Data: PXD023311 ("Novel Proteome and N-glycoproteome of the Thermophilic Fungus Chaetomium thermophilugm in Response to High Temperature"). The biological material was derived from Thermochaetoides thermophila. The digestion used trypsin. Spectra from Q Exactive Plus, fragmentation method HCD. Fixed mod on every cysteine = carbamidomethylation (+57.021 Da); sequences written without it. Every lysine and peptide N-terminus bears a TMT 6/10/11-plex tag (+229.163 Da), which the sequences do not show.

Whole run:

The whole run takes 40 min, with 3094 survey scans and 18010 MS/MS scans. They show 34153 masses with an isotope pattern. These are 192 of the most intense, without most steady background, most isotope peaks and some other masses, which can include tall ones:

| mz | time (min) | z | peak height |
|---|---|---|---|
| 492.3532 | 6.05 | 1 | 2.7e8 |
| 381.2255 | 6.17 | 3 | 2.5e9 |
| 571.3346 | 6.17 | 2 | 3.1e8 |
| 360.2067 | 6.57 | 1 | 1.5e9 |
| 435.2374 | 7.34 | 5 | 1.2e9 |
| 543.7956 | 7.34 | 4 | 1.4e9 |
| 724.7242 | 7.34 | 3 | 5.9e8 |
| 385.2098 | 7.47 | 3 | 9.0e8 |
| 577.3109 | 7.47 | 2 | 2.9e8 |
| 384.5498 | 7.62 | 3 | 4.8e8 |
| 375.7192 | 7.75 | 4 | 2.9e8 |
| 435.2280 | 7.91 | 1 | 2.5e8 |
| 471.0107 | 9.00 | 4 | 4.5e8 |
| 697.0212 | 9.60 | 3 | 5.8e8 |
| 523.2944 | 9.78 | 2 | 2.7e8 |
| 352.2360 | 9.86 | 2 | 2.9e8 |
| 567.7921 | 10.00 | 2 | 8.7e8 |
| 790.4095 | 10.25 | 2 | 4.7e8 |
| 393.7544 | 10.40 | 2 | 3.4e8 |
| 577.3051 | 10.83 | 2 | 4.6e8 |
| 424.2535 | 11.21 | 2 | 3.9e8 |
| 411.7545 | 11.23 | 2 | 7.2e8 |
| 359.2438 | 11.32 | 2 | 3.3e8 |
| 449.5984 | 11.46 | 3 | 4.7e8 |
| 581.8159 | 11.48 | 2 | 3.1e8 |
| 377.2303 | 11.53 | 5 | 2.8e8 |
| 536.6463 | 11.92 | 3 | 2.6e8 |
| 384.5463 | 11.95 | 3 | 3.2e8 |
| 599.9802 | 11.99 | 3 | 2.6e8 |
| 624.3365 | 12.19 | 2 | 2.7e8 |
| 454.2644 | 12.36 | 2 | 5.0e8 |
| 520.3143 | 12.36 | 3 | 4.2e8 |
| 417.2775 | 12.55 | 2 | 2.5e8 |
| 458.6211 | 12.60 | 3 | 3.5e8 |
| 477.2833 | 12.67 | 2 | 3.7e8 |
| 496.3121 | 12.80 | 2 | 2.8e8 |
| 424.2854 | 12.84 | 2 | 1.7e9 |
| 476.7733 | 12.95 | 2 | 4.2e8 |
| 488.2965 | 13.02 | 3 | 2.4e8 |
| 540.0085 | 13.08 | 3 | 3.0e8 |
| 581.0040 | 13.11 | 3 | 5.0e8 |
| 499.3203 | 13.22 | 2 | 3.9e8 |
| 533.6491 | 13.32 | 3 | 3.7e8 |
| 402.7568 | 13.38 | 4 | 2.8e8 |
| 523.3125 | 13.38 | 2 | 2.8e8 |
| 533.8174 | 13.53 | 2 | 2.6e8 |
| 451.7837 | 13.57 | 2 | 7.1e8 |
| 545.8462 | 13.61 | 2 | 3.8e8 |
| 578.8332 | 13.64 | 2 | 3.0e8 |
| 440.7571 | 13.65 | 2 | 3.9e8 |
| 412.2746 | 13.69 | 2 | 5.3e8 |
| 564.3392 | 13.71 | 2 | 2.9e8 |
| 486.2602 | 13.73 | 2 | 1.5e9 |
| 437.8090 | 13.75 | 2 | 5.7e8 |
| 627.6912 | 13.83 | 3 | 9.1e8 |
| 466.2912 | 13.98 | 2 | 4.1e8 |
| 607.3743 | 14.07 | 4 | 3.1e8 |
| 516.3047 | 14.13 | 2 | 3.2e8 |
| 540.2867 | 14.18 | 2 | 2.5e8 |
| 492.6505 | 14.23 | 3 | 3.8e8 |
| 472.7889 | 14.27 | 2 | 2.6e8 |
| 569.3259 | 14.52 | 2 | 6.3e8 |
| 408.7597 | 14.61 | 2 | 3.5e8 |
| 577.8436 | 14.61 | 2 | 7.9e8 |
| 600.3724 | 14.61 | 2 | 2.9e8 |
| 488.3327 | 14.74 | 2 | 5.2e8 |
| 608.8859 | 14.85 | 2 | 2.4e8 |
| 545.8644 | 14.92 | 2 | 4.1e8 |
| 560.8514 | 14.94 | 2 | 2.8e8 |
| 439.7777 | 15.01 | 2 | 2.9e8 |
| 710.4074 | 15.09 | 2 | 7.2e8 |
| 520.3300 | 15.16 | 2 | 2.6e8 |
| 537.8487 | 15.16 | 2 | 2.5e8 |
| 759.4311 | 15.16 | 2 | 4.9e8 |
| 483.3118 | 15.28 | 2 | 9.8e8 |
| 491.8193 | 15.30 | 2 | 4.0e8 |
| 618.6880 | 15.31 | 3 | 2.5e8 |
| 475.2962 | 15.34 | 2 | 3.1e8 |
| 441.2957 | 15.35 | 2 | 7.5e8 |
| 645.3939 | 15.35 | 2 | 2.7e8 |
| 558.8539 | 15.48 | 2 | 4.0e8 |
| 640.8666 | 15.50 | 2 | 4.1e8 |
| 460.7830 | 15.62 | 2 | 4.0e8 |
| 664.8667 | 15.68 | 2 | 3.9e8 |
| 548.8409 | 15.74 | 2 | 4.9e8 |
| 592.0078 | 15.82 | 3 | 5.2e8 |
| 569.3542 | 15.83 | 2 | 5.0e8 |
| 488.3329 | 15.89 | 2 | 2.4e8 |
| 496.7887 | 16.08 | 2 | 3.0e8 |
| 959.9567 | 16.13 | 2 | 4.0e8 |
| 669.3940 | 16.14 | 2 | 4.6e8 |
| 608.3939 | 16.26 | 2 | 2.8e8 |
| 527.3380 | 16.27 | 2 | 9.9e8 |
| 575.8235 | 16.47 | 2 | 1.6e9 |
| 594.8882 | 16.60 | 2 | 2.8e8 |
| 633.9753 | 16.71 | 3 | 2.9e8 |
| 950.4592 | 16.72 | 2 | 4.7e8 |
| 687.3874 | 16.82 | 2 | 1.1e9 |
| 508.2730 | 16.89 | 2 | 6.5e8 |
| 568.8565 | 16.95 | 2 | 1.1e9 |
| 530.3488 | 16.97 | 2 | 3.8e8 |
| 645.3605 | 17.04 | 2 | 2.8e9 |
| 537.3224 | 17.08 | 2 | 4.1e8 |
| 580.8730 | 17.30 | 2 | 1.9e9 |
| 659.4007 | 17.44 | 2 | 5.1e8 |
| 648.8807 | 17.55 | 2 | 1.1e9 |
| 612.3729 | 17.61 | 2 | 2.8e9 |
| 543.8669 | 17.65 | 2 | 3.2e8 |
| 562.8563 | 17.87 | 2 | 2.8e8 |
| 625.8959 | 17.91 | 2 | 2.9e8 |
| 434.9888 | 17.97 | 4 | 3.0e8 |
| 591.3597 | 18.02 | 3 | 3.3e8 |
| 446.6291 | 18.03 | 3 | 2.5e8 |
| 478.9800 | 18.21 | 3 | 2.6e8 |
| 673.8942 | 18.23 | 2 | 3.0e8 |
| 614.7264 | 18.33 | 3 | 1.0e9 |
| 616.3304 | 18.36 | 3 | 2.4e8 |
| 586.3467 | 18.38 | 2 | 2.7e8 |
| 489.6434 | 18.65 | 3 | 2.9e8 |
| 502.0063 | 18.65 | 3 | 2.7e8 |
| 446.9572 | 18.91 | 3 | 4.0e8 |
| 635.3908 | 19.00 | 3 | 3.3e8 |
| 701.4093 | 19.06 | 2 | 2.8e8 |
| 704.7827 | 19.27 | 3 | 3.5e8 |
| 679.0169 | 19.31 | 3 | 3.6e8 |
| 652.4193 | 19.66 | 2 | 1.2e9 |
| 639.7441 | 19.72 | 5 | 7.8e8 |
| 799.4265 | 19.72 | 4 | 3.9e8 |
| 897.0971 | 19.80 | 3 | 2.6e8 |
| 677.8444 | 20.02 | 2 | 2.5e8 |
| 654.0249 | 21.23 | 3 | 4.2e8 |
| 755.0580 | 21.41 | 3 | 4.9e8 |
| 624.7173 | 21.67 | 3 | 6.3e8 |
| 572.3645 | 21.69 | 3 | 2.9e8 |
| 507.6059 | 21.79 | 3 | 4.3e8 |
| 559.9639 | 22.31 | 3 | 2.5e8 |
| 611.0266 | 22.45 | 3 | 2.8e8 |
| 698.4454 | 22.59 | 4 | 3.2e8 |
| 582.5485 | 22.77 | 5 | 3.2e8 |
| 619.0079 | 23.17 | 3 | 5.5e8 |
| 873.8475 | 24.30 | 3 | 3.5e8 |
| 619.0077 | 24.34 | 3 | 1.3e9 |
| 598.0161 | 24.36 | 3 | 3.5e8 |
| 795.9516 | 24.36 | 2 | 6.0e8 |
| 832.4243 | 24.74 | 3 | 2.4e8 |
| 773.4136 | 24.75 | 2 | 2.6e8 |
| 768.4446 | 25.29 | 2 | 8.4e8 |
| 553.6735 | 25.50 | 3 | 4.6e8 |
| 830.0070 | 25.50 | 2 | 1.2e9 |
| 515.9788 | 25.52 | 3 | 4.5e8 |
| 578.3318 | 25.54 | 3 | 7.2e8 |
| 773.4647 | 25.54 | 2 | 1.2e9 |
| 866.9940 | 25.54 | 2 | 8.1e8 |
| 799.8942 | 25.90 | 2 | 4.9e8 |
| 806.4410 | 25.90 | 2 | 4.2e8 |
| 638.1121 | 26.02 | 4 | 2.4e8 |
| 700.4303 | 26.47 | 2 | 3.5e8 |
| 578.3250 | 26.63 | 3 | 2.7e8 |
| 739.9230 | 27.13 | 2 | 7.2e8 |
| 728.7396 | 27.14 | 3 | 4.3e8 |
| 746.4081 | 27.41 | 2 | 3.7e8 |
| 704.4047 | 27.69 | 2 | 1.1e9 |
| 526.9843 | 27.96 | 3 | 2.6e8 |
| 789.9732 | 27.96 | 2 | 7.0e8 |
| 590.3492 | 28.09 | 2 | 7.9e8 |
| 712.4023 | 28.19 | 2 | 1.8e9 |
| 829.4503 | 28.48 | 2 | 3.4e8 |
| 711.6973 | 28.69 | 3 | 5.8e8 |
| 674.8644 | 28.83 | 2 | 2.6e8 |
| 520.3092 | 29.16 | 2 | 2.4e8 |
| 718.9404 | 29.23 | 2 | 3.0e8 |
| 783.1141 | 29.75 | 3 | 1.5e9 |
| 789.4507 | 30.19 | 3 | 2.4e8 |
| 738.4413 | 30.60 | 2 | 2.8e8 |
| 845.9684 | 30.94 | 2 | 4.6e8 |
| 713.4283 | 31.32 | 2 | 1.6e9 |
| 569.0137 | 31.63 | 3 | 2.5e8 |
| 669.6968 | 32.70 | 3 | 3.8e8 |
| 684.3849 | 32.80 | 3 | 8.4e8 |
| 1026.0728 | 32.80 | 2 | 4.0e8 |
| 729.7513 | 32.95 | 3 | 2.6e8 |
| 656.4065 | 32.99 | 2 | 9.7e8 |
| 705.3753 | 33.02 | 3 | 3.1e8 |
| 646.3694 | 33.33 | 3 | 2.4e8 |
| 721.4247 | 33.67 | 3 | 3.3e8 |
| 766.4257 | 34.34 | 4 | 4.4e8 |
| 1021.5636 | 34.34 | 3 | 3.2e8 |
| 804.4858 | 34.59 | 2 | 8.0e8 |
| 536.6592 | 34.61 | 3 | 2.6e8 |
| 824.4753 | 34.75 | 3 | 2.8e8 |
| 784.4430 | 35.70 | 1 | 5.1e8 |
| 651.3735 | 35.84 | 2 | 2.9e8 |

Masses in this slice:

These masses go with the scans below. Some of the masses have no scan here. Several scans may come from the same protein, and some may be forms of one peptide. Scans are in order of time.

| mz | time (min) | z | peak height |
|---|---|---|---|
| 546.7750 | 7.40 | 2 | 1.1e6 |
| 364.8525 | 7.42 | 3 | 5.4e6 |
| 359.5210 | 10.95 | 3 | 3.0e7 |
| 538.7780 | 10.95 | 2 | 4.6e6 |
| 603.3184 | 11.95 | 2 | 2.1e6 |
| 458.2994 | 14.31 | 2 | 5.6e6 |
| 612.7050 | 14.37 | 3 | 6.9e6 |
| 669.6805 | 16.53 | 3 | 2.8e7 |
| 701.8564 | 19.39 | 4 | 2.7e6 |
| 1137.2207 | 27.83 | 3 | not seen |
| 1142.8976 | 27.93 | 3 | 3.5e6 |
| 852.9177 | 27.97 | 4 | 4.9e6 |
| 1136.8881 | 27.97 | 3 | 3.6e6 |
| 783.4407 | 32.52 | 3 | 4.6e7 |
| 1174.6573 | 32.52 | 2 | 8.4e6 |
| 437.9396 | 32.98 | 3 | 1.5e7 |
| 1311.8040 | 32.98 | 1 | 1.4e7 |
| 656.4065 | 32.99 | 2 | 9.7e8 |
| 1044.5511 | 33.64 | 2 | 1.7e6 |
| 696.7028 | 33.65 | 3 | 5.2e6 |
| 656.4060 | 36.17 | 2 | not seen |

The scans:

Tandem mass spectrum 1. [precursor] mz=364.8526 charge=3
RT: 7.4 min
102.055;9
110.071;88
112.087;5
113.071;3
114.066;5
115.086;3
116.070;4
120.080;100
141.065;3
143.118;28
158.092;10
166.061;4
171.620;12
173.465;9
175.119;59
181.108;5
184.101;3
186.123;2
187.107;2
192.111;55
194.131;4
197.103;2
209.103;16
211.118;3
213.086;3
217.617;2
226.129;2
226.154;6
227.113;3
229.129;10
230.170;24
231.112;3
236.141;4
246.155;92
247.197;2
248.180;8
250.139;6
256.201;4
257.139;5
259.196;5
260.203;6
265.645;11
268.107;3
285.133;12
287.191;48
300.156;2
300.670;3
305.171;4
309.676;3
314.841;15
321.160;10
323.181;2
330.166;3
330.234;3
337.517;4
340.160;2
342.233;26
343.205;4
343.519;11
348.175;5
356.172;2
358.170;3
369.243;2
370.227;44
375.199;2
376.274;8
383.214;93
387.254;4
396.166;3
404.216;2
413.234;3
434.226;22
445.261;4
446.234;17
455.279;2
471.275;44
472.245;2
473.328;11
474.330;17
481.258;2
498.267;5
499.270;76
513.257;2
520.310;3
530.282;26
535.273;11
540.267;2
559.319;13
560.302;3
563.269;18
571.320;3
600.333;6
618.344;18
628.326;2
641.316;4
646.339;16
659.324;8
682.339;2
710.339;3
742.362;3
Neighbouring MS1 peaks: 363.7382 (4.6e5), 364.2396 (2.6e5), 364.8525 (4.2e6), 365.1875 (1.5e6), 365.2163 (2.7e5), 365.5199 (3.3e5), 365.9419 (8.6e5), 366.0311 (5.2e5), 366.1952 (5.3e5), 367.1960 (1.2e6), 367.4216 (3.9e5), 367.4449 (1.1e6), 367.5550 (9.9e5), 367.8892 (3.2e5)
Sequence: GM(ox)EFHAR 99%
Source protein: Electron transfer flavoprotein-ubiquinone oxidoreductase (CTHT_0042730, G0SAL7, Chaetomium thermophilum)
Fragment annotation:
imm E 102.06
imm H 110.07
imm R-NH3 112.09
imm F 120.08
y1-NH3 158.09
y1 175.12
internal HA-CO 181.11
y3++ 192.11
internal HA 209.10
y2-NH3 229.13
cleaved tag 230.17
y2 246.16
internal FH-CO 257.14
a1 259.20
y4++ 265.65
internal FH 285.13
b1 287.19
y5-H2O++ 321.16
y5++ 330.17
parent-CH4SO+++ 343.52
internal FHA 356.17
b2-CH4SO 370.23
y3 383.21
b2 434.23
b3-CH4SO 499.27
y4-NH3 513.26
y4 530.28
a3 535.27
b3 563.27
y5-H2O 641.32
b4-CH4SO 646.34
y5 659.32
a4 682.34
b4 710.34
y6-CH4SO 742.36

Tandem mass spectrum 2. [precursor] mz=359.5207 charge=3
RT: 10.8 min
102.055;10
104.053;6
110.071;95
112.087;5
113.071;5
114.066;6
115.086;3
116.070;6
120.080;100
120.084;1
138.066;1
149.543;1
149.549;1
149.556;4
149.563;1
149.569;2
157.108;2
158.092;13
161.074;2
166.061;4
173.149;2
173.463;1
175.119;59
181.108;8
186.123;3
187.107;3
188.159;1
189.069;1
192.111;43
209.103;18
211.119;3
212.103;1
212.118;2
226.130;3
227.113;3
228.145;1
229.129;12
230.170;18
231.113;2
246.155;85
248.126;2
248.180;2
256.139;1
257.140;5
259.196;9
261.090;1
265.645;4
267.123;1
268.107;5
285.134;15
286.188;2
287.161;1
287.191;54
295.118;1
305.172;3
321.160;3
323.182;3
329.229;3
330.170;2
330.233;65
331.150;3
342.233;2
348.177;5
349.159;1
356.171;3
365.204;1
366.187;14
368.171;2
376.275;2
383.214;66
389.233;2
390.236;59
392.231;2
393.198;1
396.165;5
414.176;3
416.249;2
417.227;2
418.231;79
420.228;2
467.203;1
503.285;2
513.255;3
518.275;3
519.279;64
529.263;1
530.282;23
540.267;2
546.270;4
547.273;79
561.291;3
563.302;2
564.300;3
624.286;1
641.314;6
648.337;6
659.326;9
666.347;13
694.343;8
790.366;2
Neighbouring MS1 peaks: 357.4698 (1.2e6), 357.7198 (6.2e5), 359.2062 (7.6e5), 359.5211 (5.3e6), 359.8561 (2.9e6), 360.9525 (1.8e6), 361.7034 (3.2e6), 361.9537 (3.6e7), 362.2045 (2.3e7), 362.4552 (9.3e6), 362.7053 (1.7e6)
Relative to scan 1, the neutral mass is about 16.00 Da lighter. Recurring here: scan 1's y1, y2, y3, y3++, y4, y4++, y5 and y5++. Moved by the same mass: scan 1's b2 to 418.23, b3 to 547.27, b4 to 694.34.
Sequence: GMEFHAR 99%
Source protein: Electron transfer flavoprotein-ubiquinone oxidoreductase (CTHT_0042730, G0SAL7, Chaetomium thermophilum)
Fragment annotation:
imm E 102.06
imm M 104.05
imm H 110.07
imm R-NH3 112.09
imm F 120.08
y1-H2O 157.11
y1-NH3 158.09
y1 175.12
internal HA-CO 181.11
y3++ 192.11
internal HA 209.10
y2-H2O 228.15
y2-NH3 229.13
cleaved tag 230.17
y2 246.16
internal FH-CO 257.14
a1 259.20
internal ME 261.09
y4++ 265.65
internal FH 285.13
b1 287.19
y5-H2O++ 321.16
y5++ 330.17
internal FHA 356.17
y3-H2O 365.20
y3-NH3 366.19
y3 383.21
a2 390.24
internal EFH-H2O 396.17
internal EFH 414.18
b2 418.23
y4-NH3 513.26
a3 519.28
b3-H2O 529.26
y4 530.28
b3 547.27
y5-H2O 641.31
y5 659.33
a4 666.35
b4 694.34
y6 790.37

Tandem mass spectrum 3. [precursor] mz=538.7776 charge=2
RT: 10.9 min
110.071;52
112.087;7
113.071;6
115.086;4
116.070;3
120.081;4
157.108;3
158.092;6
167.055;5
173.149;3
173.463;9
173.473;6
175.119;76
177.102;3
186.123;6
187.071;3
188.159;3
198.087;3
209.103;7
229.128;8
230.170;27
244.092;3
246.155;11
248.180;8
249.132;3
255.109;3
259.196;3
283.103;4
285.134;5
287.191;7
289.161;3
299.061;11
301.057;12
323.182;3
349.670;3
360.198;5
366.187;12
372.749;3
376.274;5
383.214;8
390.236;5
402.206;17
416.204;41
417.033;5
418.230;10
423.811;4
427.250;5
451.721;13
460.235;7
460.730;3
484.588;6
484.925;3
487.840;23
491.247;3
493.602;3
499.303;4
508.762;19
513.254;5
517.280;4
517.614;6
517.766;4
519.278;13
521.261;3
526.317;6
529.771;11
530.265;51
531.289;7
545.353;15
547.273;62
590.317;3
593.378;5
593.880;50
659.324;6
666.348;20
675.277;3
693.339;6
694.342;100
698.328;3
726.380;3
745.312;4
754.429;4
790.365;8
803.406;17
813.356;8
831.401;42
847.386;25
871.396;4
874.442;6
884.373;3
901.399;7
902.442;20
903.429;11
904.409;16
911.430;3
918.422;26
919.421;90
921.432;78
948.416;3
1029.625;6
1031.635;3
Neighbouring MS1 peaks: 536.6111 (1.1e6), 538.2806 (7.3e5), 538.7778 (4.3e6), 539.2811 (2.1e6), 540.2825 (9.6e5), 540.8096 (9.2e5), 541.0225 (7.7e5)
The same neutral mass as scan 2, in a different charge state and at about the same time. Shared peaks include that scan's b2, b3, b4, y1, y2, y3, y5 and y6.
Sequence: GMEFHAR 99%
Source protein: Electron transfer flavoprotein-ubiquinone oxidoreductase (CTHT_0042730, G0SAL7, Chaetomium thermophilum)
Fragment annotation:
imm H 110.07
imm R-NH3 112.09
imm F 120.08
y1-H2O 157.11
y1-NH3 158.09
y1 175.12
internal HA 209.10
y2-NH3 229.13
cleaved tag 230.17
y2 246.16
a1 259.20
internal FH 285.13
b1 287.19
y3-NH3 366.19
y3 383.21
a2 390.24
b5++ 416.20
b2 418.23
b6++ 451.72
y4-NH3 513.25
a3 519.28
parent-H2O++ 529.77
parent-NH3++ 530.27
b3 547.27
y5 659.32
a4 666.35
b4 694.34
y6 790.37
a5 803.41
b5 831.40
a6 874.44
b6 902.44

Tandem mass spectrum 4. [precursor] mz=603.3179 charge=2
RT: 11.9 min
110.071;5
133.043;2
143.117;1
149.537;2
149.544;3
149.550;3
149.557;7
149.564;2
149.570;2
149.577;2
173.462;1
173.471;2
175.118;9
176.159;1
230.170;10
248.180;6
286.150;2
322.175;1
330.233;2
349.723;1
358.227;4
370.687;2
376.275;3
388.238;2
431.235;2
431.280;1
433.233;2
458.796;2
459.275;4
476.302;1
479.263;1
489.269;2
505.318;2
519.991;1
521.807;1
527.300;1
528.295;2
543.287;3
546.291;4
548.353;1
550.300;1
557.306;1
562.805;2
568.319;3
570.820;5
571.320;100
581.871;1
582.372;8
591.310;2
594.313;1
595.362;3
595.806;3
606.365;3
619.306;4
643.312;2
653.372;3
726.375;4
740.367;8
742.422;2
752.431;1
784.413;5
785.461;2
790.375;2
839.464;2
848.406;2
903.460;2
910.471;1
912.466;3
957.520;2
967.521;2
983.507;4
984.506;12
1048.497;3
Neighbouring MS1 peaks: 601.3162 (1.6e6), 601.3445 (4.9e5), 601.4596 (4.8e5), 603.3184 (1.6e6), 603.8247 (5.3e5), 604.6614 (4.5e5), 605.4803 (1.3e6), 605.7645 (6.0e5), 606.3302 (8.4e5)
Sequence: QMGPM(ox)IQR 90%
Source protein: Mitochondrial protein import protein mas5-like protein (CTHT_0067190, G0SGQ5, Chaetomium thermophilum)
Fragment annotation:
y1 175.12
cleaved tag 230.17
y2-NH3 286.15
a1 330.23
b1 358.23
b2 489.27
b3 546.29
parent-CH4SO++ 571.32
parent-H2O++ 594.31
y6-CH4SO 653.37
b5-CH4SO 726.38
y7-CH4SO 784.41
b5 790.38
b6-CH4SO 839.46
y7 848.41
b6 903.46
b7-CH4SO 967.52
Likely also present: AKIQDKEGIPPDQQR, charge 4, m/z 603.35; its peaks: y3 431.24, y5 643.31, y6 740.37, y8 910.47

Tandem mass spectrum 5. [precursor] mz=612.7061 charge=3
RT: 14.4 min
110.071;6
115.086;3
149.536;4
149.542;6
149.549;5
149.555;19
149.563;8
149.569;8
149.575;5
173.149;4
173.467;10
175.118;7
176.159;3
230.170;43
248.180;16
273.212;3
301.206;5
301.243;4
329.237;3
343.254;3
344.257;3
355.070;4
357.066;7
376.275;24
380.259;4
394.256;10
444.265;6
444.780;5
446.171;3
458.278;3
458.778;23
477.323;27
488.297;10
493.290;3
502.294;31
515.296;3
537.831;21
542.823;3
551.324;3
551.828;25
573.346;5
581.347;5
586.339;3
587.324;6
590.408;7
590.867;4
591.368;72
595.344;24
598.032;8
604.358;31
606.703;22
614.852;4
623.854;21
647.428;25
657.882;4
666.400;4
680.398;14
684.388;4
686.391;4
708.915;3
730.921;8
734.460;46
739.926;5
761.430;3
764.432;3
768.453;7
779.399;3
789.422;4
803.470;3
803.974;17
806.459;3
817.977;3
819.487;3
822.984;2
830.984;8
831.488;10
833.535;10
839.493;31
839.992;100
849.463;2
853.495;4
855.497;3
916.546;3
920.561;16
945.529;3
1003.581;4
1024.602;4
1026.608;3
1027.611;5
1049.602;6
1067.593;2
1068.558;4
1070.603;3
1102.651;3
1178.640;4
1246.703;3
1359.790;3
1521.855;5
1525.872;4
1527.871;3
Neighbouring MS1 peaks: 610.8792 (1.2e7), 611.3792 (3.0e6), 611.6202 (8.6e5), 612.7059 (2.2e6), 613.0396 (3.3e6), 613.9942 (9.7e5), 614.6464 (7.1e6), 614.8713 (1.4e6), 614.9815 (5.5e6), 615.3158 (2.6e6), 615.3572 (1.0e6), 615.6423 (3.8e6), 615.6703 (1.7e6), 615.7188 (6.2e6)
Sequence: AKEQ(deam)SVSGLTK 99%
Source protein: Dihydrolipoamide dehydrogenase (CTHT_0048590, G0SB20, Chaetomium thermophilum)
Fragment annotation:
cleaved tag 230.17
a1 273.21
b1 301.21
y1 376.28
b3++ 394.26
b4++ 458.78
y2 477.32
b5-H2O++ 493.29
b5++ 502.29
b6-H2O++ 542.82
b6++ 551.83
b7-H2O++ 586.34
y3 590.41
b7++ 595.34
parent-H2O+++ 606.70
b8-H2O++ 614.85
b8++ 623.85
y4 647.43
b9++ 680.40
b10++ 730.92
y5 734.46
y10++ 768.45
y6 833.54
b4 916.55
y7 920.56
b5 1003.58
y8 1049.60
b6 1102.65
y9 1178.64
b8 1246.70
b9 1359.79

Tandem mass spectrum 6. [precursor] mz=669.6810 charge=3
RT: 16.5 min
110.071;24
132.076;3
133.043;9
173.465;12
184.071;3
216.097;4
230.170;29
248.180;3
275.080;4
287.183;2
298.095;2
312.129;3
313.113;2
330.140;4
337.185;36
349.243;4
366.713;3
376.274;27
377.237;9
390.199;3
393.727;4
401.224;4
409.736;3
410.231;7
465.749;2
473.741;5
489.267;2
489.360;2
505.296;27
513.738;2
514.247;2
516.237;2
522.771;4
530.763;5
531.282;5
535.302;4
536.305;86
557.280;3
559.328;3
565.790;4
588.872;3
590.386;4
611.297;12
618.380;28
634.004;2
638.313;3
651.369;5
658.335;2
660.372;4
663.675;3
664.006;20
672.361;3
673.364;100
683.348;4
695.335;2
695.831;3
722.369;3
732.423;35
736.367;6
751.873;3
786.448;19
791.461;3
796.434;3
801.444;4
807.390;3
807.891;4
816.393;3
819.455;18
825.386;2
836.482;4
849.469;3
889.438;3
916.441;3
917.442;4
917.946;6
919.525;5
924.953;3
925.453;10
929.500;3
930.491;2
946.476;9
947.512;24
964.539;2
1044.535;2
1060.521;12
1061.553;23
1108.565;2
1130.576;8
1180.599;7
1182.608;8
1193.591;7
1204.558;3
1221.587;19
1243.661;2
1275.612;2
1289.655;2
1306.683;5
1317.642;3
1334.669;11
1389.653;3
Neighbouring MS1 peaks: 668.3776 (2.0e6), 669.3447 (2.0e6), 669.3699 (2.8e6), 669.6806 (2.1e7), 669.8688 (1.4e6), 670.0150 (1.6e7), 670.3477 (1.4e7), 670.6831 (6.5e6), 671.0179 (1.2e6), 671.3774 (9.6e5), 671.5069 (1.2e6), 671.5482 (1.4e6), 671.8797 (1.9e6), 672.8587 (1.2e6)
Sequence: FQINSQNCIHCK 99%
Source protein: Electron transfer flavoprotein-ubiquinone oxidoreductase (CTHT_0042730, G0SAL7, Chaetomium thermophilum)
Fragment annotation:
imm H 110.07
imm C(cam) 133.04
internal SQ 216.10
cleaved tag 230.17
internal NC 275.08
internal HC 298.10
internal NSQ-H2O 312.13
internal NSQ 330.14
y3++ 337.19
a1 349.24
y1 376.27
b1 377.24
y4++ 393.73
y5++ 473.74
b2 505.30
y6++ 530.76
y2 536.31
a3 590.39
b3 618.38
y8++ 638.31
parent-H2O+++ 663.68
parent-NH3+++ 664.01
y3 673.36
y9++ 695.34
y9++ isotope 695.83
b4 732.42
b10++ 736.37
y10++ 751.87
y4 786.45
a5 791.46
b5-H2O 801.44
b5 819.46
b6-H2O 929.50
b6-NH3 930.49
y5 946.48
b6 947.51
b7-NH3 1044.54
y6 1060.52
b7 1061.55
a8 1193.59
b8-NH3 1204.56
b8 1221.59
y8 1275.61
a9 1306.68
b9-NH3 1317.64
b9 1334.67
y9 1389.65

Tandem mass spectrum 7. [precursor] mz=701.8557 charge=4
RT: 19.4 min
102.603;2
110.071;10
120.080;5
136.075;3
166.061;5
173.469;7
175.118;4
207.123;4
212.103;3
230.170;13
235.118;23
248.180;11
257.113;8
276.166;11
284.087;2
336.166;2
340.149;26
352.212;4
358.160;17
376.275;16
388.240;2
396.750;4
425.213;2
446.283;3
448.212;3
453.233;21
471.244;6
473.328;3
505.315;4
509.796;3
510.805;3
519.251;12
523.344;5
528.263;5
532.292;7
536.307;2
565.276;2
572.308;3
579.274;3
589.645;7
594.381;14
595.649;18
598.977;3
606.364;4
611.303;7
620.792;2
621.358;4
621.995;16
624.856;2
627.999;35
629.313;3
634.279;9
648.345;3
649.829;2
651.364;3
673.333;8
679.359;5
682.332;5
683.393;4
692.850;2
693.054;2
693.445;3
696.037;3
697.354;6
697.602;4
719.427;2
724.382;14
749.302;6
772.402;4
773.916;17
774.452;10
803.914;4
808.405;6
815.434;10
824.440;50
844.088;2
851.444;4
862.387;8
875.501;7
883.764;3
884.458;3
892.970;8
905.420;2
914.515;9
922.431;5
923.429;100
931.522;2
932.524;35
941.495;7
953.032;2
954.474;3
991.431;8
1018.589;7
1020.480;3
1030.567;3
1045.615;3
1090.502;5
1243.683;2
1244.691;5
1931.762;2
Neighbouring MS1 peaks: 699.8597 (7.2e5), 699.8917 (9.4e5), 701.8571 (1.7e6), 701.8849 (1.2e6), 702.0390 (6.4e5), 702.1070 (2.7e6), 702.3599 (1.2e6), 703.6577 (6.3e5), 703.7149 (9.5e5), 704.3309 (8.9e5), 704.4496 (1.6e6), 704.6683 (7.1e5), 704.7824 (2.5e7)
Sequence: GTGSFEDPHTVKVELN(deam)DGGETR 99%
Source protein: Dihydrolipoamide dehydrogenase (CTHT_0048590, G0SB20, Chaetomium thermophilum)
Fragment annotation:
imm H 110.07
imm F 120.08
y1 175.12
internal PH-CO 207.12
cleaved tag 230.17
internal PH 235.12
y2 276.17
internal PHT 336.17
internal ELN(deam)-H2O 340.15
internal ELN(deam) 358.16
b2 388.24
y5 519.25
b4 532.29
b12+++ 572.31
b9++ 579.27
y14+++ 595.65
b10-H2O++ 620.79
y15+++ 628.00
y6 634.28
b14+++ 648.35
a5 651.36
b5 679.36
parent-H2O++++ 697.35
parent-NH3++++ 697.60
y11++ 724.38
y7 749.30
y12++ 773.92
b6 808.41
y13-H2O++ 815.43
y13++ 824.44
y8 862.39
y14-NH3++ 884.46
y14++ 892.97
b7-H2O 905.42
b7 923.43
y15++ 941.50
y9 991.43
b8 1020.48
y10 1090.50

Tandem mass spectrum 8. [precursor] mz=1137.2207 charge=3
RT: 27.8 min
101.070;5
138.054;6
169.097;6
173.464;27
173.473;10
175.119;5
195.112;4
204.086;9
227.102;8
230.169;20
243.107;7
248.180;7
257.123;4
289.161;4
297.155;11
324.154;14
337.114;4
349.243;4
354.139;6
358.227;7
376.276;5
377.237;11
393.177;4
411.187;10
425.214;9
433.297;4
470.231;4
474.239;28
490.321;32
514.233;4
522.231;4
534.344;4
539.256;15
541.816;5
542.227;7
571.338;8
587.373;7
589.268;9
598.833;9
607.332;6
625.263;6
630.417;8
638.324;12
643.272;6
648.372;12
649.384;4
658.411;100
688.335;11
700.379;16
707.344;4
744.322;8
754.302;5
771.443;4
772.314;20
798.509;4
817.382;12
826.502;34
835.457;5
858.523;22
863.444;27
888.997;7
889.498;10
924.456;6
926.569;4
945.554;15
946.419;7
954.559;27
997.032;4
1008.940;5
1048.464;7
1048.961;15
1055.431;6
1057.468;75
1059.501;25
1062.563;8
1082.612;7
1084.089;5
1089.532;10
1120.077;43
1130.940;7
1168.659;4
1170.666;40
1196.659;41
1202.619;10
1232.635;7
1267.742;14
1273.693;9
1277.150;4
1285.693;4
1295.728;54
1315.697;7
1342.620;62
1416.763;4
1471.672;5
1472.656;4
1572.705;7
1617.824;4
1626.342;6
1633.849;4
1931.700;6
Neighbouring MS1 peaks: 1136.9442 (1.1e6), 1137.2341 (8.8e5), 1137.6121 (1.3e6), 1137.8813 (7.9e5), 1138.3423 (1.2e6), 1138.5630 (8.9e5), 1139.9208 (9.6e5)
Sequence: FLPAPAQQNVPPESMTEPADLEEVDNANR as its M+1 isotope 99%
Source protein: Mitochondrial protein import protein mas5-like protein (CTHT_0067190, G0SGQ5, Chaetomium thermophilum)
Fragment annotation:
imm Q 101.07
internal PA 169.10
y1 175.12
internal PP 195.11
internal PE 227.10
cleaved tag 230.17
internal QN 243.11
internal QQ 257.12
y2 289.16
internal PAQ 297.16
internal PPE 324.15
a1 349.24
b1 377.24
internal PPES 411.19
internal PAQQ 425.21
internal QQNV 470.23
y4 474.24
b2 490.32
internal PAQQN 539.26
internal PPESM 542.23
b3 587.37
y5 589.27
a4 630.42
internal PAQQNV 638.32
internal PPESMT 643.27
b4 658.41
y6 688.34
a6 798.51
y7 817.38
b6 826.50
a7 926.57
y8 946.42
b7 954.56
y18++ 1008.94
y19-H2O++ 1048.46
y19-NH3++ 1048.96
y19++ 1057.47
y9 1059.50
b8 1082.61
a9 1168.66
b9 1196.66
b10 1295.73
y12 1342.62
y13 1471.67
y14 1572.71

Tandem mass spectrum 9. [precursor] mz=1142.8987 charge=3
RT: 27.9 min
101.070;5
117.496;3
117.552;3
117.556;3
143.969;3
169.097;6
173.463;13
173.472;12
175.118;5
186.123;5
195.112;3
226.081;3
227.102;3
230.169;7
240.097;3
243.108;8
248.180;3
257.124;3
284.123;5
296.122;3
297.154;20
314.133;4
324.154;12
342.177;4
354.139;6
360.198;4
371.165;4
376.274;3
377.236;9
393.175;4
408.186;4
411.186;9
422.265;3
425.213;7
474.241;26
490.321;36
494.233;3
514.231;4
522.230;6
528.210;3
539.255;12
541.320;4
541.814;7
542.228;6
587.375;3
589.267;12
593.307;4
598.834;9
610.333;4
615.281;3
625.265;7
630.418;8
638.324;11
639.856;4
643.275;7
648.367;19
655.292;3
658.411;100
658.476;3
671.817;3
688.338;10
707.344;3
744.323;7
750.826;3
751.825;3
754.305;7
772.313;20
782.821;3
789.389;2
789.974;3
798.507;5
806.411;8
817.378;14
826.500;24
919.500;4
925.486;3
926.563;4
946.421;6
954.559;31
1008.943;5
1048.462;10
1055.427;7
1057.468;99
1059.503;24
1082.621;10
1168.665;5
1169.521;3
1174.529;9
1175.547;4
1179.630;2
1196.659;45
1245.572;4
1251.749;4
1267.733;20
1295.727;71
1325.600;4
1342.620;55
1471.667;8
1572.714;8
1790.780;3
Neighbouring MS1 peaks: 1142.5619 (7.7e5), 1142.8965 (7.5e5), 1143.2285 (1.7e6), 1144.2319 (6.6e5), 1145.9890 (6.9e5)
Sequence: FLPAPAQQNVPPESM(ox)TEPADLEEVDNANR as its M+2 isotope 65%; FLPAPAQQNVP(ox)PESMTEPADLEEVDNANR as its M+2 isotope 20%
Source protein: Mitochondrial protein import protein mas5-like protein (CTHT_0067190, G0SGQ5, Chaetomium thermophilum)
Fragment annotation (best match):
imm Q 101.07
internal PA 169.10
y1 175.12
internal PP 195.11
internal PE 227.10
cleaved tag 230.17
internal QN 243.11
internal QQ 257.12
internal PAD 284.12
internal PES-H2O 296.12
internal PAQ 297.15
internal PES 314.13
internal PPE 324.15
internal QNV 342.18
y3 360.20
internal QQN 371.17
b1 377.24
internal PPES 411.19
internal PAQQ 425.21
y4 474.24
b2 490.32
internal PAQQN 539.26
b3 587.38
y5 589.27
internal PAPAQQ 593.31
a4 630.42
internal PAQQNV 638.32
internal PADLEE 655.29
b4 658.41
y12++ 671.82
y6 688.34
a6 798.51
y7 817.38
b6 826.50
a7 926.56
y8 946.42
b7 954.56
y9 1059.50
b8 1082.62
a9 1168.67
y10 1174.53
b9-NH3 1179.63
b9 1196.66
y11 1245.57
a10 1267.73
b10 1295.73
y12-NH3 1325.60
y12 1342.62
y13 1471.67
y14 1572.71

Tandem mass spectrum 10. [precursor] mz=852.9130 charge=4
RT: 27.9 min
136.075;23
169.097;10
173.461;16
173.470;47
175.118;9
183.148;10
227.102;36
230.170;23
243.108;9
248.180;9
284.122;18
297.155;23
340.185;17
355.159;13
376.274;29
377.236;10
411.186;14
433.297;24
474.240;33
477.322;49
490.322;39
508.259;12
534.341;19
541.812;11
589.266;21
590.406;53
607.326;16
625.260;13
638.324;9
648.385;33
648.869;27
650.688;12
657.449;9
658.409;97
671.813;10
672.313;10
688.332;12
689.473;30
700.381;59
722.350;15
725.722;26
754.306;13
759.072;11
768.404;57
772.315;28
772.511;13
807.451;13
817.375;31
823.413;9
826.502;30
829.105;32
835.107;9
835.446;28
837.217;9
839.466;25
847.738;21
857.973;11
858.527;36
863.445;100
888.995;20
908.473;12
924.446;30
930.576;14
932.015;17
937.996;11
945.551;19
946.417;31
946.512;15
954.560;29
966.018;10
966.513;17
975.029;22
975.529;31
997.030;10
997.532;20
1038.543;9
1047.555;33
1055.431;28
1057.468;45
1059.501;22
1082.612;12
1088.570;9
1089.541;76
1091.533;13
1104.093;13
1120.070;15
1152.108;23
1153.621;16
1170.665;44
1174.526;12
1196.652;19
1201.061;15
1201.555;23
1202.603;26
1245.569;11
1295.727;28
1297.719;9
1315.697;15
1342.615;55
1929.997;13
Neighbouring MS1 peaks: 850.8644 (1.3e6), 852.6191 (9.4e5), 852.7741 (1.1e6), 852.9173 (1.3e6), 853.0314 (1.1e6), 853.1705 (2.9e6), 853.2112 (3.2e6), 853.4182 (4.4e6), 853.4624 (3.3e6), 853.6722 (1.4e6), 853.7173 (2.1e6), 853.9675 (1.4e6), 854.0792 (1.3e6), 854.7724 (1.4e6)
Sequence: FLPAPAQQNVPPESMTEPADLEEVDNANR 90%
Source protein: Mitochondrial protein import protein mas5-like protein (CTHT_0067190, G0SGQ5, Chaetomium thermophilum)
Fragment annotation:
y1 175.12
cleaved tag 230.17
internal PAD 284.12
internal PAQ 297.16
b1 377.24
internal PPES 411.19
y4 474.24
b2 490.32
y5 589.27
internal PAQQNV 638.32
b4 658.41
y12++ 671.81
y12++ isotope 672.31
y6 688.33
y7 817.38
b6 826.50
y8 946.42
b7 954.56
y19++ 1057.47
y9 1059.50
b8 1082.61
y10 1174.53
b9 1196.65
y11 1245.57
b10 1295.73
y12 1342.62

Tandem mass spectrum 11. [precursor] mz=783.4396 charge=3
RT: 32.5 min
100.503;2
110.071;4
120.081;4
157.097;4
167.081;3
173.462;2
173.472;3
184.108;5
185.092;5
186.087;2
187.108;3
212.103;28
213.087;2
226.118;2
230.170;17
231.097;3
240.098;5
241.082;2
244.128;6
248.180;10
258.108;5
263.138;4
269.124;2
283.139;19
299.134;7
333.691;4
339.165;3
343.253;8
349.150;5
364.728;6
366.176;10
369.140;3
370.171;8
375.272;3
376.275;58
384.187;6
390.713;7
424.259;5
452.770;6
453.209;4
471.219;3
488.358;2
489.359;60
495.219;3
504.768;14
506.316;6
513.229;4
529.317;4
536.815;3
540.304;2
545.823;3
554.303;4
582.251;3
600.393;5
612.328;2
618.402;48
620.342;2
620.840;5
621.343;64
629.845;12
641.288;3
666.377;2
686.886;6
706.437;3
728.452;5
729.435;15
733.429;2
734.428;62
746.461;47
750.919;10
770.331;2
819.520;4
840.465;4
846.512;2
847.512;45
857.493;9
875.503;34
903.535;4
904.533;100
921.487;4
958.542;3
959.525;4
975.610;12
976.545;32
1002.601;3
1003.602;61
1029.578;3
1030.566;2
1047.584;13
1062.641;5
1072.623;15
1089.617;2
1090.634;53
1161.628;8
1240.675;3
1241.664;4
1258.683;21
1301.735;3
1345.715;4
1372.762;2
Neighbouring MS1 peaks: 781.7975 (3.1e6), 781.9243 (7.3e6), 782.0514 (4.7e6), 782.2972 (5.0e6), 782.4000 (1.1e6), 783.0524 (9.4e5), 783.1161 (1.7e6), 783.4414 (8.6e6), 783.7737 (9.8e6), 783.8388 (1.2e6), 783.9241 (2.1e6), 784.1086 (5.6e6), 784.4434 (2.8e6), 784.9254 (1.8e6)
Sequence: LYDILGVSPNATEQELK 99%
Source protein: Mitochondrial protein import protein mas5-like protein (CTHT_0067190, G0SGQ5, Chaetomium thermophilum)
Fragment annotation:
internal GV 157.10
internal SP-H2O 167.08
internal PN-CO 184.11
internal SP 185.09
internal NA 186.09
internal VS 187.11
internal PN 212.10
internal TE-H2O 213.09
internal GVS-H2O 226.12
cleaved tag 230.17
internal TE 231.10
internal EQ-H2O 240.10
internal GVS 244.13
internal EQ 258.11
internal PNA 283.14
internal SPN 299.13
b1 343.25
y4-H2O++ 364.73
internal SPNA 370.17
y1 376.28
internal PNAT 384.19
y2 489.36
b2 506.32
internal PNATE 513.23
y3-H2O 600.39
y3 618.40
y9-H2O++ 620.84
b3 621.34
y9++ 629.85
internal PNATEQ 641.29
a4 706.44
y4-H2O 728.45
y4-NH3 729.44
b4 734.43
y4 746.46
a5 819.52
b5 847.51
y5-H2O 857.49
y5 875.50
b6 904.53
y6-H2O 958.54
y6-NH3 959.53
a7 975.61
y6 976.55
b7 1003.60
y7-H2O 1029.58
y7-NH3 1030.57
y7 1047.58
a8 1062.64
b8-H2O 1072.62
b8 1090.63
y8 1161.63
y9-H2O 1240.68
y9-NH3 1241.66
y9 1258.68
b10 1301.74
y10 1345.72
b11 1372.76

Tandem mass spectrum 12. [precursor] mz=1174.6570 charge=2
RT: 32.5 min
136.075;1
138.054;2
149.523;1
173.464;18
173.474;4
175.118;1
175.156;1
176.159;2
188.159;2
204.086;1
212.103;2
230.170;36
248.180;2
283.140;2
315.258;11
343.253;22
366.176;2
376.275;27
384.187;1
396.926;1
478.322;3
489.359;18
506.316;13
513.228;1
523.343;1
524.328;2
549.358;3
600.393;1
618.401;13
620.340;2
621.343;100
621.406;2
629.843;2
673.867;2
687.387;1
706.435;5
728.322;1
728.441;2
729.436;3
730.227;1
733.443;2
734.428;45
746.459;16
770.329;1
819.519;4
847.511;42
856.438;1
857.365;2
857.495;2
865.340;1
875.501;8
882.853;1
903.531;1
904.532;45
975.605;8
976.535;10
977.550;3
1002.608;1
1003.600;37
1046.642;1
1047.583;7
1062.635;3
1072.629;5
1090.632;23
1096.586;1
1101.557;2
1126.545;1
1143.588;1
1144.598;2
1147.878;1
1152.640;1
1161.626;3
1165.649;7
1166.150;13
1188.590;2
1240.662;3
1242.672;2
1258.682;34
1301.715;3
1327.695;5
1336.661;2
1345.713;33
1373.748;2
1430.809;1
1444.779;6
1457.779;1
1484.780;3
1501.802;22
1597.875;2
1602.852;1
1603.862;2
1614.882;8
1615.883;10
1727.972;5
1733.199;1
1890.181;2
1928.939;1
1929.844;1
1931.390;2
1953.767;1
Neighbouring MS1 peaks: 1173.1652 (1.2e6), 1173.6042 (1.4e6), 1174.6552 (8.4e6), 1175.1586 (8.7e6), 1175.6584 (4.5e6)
The same neutral mass as scan 11, at another charge and at about the same time. Shared peaks include that scan's y3, y4, y5, y7, y8, y9, y9++ and y10.
Sequence: LYDILGVSPNATEQELK 99%
Source protein: Mitochondrial protein import protein mas5-like protein (CTHT_0067190, G0SGQ5, Chaetomium thermophilum)
Fragment annotation:
imm Y 136.08
internal PN 212.10
cleaved tag 230.17
internal PNA 283.14
a1 315.26
b1 343.25
y1 376.28
internal PNAT 384.19
a2 478.32
y2 489.36
b2 506.32
internal PNATE 513.23
y3-H2O 600.39
y3 618.40
b3 621.34
y9++ 629.84
a4 706.44
y4-NH3 729.44
b4 734.43
y4 746.46
a5 819.52
b5 847.51
y5-H2O 857.50
y5 875.50
b6 904.53
a7 975.61
b7 1003.60
y7 1047.58
a8 1062.64
b8-H2O 1072.63
b8 1090.63
y8-NH3 1144.60
y8 1161.63
parent-H2O++ 1165.65
parent-NH3++ 1166.15
y9-H2O 1240.66
y9 1258.68
b10 1301.72
y10-H2O 1327.70
y10 1345.71
y11 1444.78
y12-NH3 1484.78
y12 1501.80
b13 1602.85
b13 isotope 1603.86
y13 1614.88
y13 isotope 1615.88
y14 1727.97

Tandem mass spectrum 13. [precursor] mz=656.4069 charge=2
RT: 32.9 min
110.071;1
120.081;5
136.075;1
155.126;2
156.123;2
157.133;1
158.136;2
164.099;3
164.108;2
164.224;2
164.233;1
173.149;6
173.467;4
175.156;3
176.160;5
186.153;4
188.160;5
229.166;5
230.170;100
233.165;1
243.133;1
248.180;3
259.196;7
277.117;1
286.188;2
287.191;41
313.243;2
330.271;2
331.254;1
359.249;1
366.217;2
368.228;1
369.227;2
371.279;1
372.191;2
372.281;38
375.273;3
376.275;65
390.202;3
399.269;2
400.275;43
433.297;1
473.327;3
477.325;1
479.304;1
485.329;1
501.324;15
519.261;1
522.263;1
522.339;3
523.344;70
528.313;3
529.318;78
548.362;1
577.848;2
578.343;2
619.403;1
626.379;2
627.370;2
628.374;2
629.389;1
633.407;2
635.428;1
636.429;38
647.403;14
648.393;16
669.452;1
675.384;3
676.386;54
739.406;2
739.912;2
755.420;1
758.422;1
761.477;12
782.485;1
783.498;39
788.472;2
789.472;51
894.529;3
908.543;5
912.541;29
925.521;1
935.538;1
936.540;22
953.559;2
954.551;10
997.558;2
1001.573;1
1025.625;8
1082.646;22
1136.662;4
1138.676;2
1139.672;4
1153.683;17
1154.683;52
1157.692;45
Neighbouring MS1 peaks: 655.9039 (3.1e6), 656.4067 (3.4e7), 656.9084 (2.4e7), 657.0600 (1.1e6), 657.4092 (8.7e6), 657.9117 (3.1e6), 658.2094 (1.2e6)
Sequence: GIEFLFK 99%
Source protein: Dihydrolipoamide dehydrogenase (CTHT_0048590, G0SB20, Chaetomium thermophilum)
Fragment annotation:
imm F 120.08
cleaved tag 230.17
internal IE 243.13
a1 259.20
internal EF 277.12
b1 287.19
y1-NH3 359.25
internal IEF-H2O 372.19
a2 372.28
y1 376.28
internal IEF 390.20
b2 400.28
a3 501.32
y2 523.34
b3 529.32
y3-NH3 619.40
y3 636.43
parent-H2O++ 647.40
a4 648.39
b4 676.39
a5 761.48
y4 783.50
b5 789.47
y5-H2O 894.53
a6 908.54
y5 912.54
b6 936.54
y6 1025.63

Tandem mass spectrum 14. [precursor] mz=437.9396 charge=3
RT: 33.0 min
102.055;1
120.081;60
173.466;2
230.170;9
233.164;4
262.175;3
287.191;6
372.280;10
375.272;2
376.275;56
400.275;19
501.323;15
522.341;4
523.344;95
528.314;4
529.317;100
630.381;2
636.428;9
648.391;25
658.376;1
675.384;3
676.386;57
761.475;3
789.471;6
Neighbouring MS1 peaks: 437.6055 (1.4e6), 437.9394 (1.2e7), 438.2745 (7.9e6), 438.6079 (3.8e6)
Same neutral mass as scan 13, at another charge and at about the same time. Shared peaks include scan 13's b1, b2, b3, b4, b5, y1, y2 and y3.
Sequence: GIEFLFK 99%
Source protein: Dihydrolipoamide dehydrogenase (CTHT_0048590, G0SB20, Chaetomium thermophilum)
Fragment annotation:
imm E 102.06
imm F 120.08
cleaved tag 230.17
y2++ 262.18
b1 287.19
a2 372.28
y1 376.28
b2 400.28
a3 501.32
y2 523.34
b3 529.32
y3 636.43
a4 648.39
b4-H2O 658.38
b4 676.39
a5 761.48
b5 789.47

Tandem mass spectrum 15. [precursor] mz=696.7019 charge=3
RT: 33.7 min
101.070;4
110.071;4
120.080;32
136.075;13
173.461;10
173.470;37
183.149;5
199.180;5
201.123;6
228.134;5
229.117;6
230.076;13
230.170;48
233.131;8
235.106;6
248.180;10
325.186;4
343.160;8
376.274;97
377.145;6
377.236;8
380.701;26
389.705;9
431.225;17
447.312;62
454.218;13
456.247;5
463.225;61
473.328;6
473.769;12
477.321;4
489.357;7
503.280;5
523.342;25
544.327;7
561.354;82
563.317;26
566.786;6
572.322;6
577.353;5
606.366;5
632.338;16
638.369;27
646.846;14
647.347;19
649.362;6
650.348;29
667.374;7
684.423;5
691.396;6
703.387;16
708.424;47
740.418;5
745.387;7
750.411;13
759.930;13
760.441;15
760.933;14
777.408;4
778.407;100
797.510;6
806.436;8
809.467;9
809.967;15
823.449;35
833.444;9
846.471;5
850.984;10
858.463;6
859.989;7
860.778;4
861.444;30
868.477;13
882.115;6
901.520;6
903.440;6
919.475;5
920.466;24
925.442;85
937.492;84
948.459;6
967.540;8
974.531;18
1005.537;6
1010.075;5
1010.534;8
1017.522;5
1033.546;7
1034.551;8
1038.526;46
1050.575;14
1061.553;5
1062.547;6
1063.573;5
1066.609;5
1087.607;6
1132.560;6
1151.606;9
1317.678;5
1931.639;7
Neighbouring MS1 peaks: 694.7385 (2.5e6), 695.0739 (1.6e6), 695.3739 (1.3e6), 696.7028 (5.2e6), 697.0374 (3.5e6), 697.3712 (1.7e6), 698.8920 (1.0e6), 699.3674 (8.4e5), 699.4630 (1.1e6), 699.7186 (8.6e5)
Sequence: FWSQM(ox)LLNDFNAK 99%
Source protein: HTH La-type RNA-binding domain-containing protein (CTHT_0009940, G0S0G5, Chaetomium thermophilum)
Fragment annotation:
imm Q 101.07
imm F 120.08
internal LN 228.13
internal ND 230.08
cleaved tag 230.17
internal LND 343.16
y1 376.27
internal NDF 377.15
b1 377.24
y2 447.31
internal LLND 456.25
y3-NH3 544.33
y3 561.35
b2 563.32
b3-H2O 632.34
y9-H2O++ 646.85
y9-H2O++ isotope 647.35
b3 650.35
y4-NH3 691.40
y4 708.42
a4 750.41
b4 778.41
y5 823.45
b5-CH4SO 861.44
y6-H2O 919.48
y6-NH3 920.47
b5 925.44
y6 937.49
b6-CH4SO 974.53
a6 1010.53
y7-NH3 1033.55
y7-NH3 isotope 1034.55
b6 1038.53
y7 1050.58
b7-CH4SO 1087.61
b7 1151.61

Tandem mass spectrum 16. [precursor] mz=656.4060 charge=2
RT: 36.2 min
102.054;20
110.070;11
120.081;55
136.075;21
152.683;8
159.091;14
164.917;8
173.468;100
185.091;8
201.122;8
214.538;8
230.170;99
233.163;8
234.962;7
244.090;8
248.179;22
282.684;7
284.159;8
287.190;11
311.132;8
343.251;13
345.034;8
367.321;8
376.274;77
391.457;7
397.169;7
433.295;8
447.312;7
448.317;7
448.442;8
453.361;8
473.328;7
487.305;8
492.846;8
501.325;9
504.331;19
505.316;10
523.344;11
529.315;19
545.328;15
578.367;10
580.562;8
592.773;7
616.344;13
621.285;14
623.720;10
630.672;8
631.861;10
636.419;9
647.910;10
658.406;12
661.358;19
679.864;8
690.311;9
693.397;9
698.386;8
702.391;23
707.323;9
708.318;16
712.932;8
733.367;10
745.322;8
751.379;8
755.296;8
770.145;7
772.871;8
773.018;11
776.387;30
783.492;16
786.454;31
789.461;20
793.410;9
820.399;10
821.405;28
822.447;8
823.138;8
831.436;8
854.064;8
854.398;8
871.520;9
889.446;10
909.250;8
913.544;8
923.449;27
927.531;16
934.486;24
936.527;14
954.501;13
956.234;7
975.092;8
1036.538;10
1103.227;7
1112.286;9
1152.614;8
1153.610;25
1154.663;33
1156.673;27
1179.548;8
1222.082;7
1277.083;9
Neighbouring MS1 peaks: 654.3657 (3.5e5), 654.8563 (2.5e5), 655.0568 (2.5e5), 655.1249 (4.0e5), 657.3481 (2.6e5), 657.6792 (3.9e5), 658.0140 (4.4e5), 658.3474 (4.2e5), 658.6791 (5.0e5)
Same neutral mass as scan 14, in a different charge state, but 3 min later. The peaks in common include scan 14's b1, b3, b5, y1, y2 and y3.
Sequence: GIEFLFK 95%
Source protein: Dihydrolipoamide dehydrogenase (CTHT_0048590, G0SB20, Chaetomium thermophilum)
Fragment annotation:
imm E 102.05
imm F 120.08
cleaved tag 230.17
b1 287.19
y1 376.27
a3 501.33
y2 523.34
b3 529.32
y3 636.42
y4 783.49
b5 789.46
b6 936.53

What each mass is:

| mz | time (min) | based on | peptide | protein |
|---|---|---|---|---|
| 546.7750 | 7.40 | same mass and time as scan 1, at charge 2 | GM(ox)EFHAR | Electron transfer flavoprotein-ubiquinone oxidoreductase (G0SAL7) |
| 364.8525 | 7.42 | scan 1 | GM(ox)EFHAR | Electron transfer flavoprotein-ubiquinone oxidoreductase (G0SAL7) |
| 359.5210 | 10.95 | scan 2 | GMEFHAR | Electron transfer flavoprotein-ubiquinone oxidoreductase (G0SAL7) |
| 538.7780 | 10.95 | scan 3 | GMEFHAR | Electron transfer flavoprotein-ubiquinone oxidoreductase (G0SAL7) |
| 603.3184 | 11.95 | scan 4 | QMGPM(ox)IQR | Mitochondrial protein import protein mas5-like protein (G0SGQ5) |
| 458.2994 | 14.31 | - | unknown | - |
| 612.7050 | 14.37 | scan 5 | AKEQ(deam)SVSGLTK | CTHT_0048590 |
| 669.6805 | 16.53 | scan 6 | FQINSQNCIHCK | Electron transfer flavoprotein-ubiquinone oxidoreductase (G0SAL7) |
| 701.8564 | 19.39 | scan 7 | GTGSFEDPHTVKVELN(deam)DGGETR | CTHT_0048590 |
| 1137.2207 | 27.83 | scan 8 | FLPAPAQQNVPPESMTEPADLEEVDNANR as its M+1 isotope | Mitochondrial protein import protein mas5-like protein (G0SGQ5) |
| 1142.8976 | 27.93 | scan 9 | FLPAPAQQNVPPESM(ox)TEPADLEEVDNANR as its M+2 isotope (site uncertain) | Mitochondrial protein import protein mas5-like protein (G0SGQ5) |
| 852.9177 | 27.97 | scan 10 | FLPAPAQQNVPPESMTEPADLEEVDNANR | Mitochondrial protein import protein mas5-like protein (G0SGQ5) |
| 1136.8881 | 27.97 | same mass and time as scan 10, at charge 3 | FLPAPAQQNVPPESMTEPADLEEVDNANR | Mitochondrial protein import protein mas5-like protein (G0SGQ5) |
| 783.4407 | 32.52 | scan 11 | LYDILGVSPNATEQELK | Mitochondrial protein import protein mas5-like protein (G0SGQ5) |
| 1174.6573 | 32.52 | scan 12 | LYDILGVSPNATEQELK | Mitochondrial protein import protein mas5-like protein (G0SGQ5) |
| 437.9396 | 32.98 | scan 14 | GIEFLFK | CTHT_0048590 |
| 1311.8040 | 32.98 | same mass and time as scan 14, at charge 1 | GIEFLFK | CTHT_0048590 |
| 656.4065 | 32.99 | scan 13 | GIEFLFK | CTHT_0048590 |
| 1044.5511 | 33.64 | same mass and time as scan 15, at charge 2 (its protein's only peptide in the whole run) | FWSQM(ox)LLNDFNAK | HTH La-type RNA-binding domain-containing protein (G0S0G5) (rests on one peptide) |
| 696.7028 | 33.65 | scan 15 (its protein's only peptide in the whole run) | FWSQM(ox)LLNDFNAK | HTH La-type RNA-binding domain-containing protein (G0S0G5) (rests on one peptide) |
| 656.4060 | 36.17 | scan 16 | GIEFLFK | CTHT_0048590 |

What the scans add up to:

- Scans 1, 2, 3 and 6: 2 peptides of Electron transfer flavoprotein-ubiquinone oxidoreductase (CTHT_0042730, G0SAL7, Chaetomium thermophilum). These scans cover residues 264-270 and 605-616 of its 643 residues.
- Scans 4, 8, 9, 10, 11 and 12: 3 peptides of Mitochondrial protein import protein mas5-like protein (CTHT_0067190, G0SGQ5, Chaetomium thermophilum). These scans cover residues 7-23, 181-188 and 361-389 of its 415 residues.
- Scans 5, 7, 13, 14 and 16: 3 peptides of Dihydrolipoamide dehydrogenase (CTHT_0048590, G0SB20, Chaetomium thermophilum). These scans cover residues 123-140 and 149-170 of its 504 residues.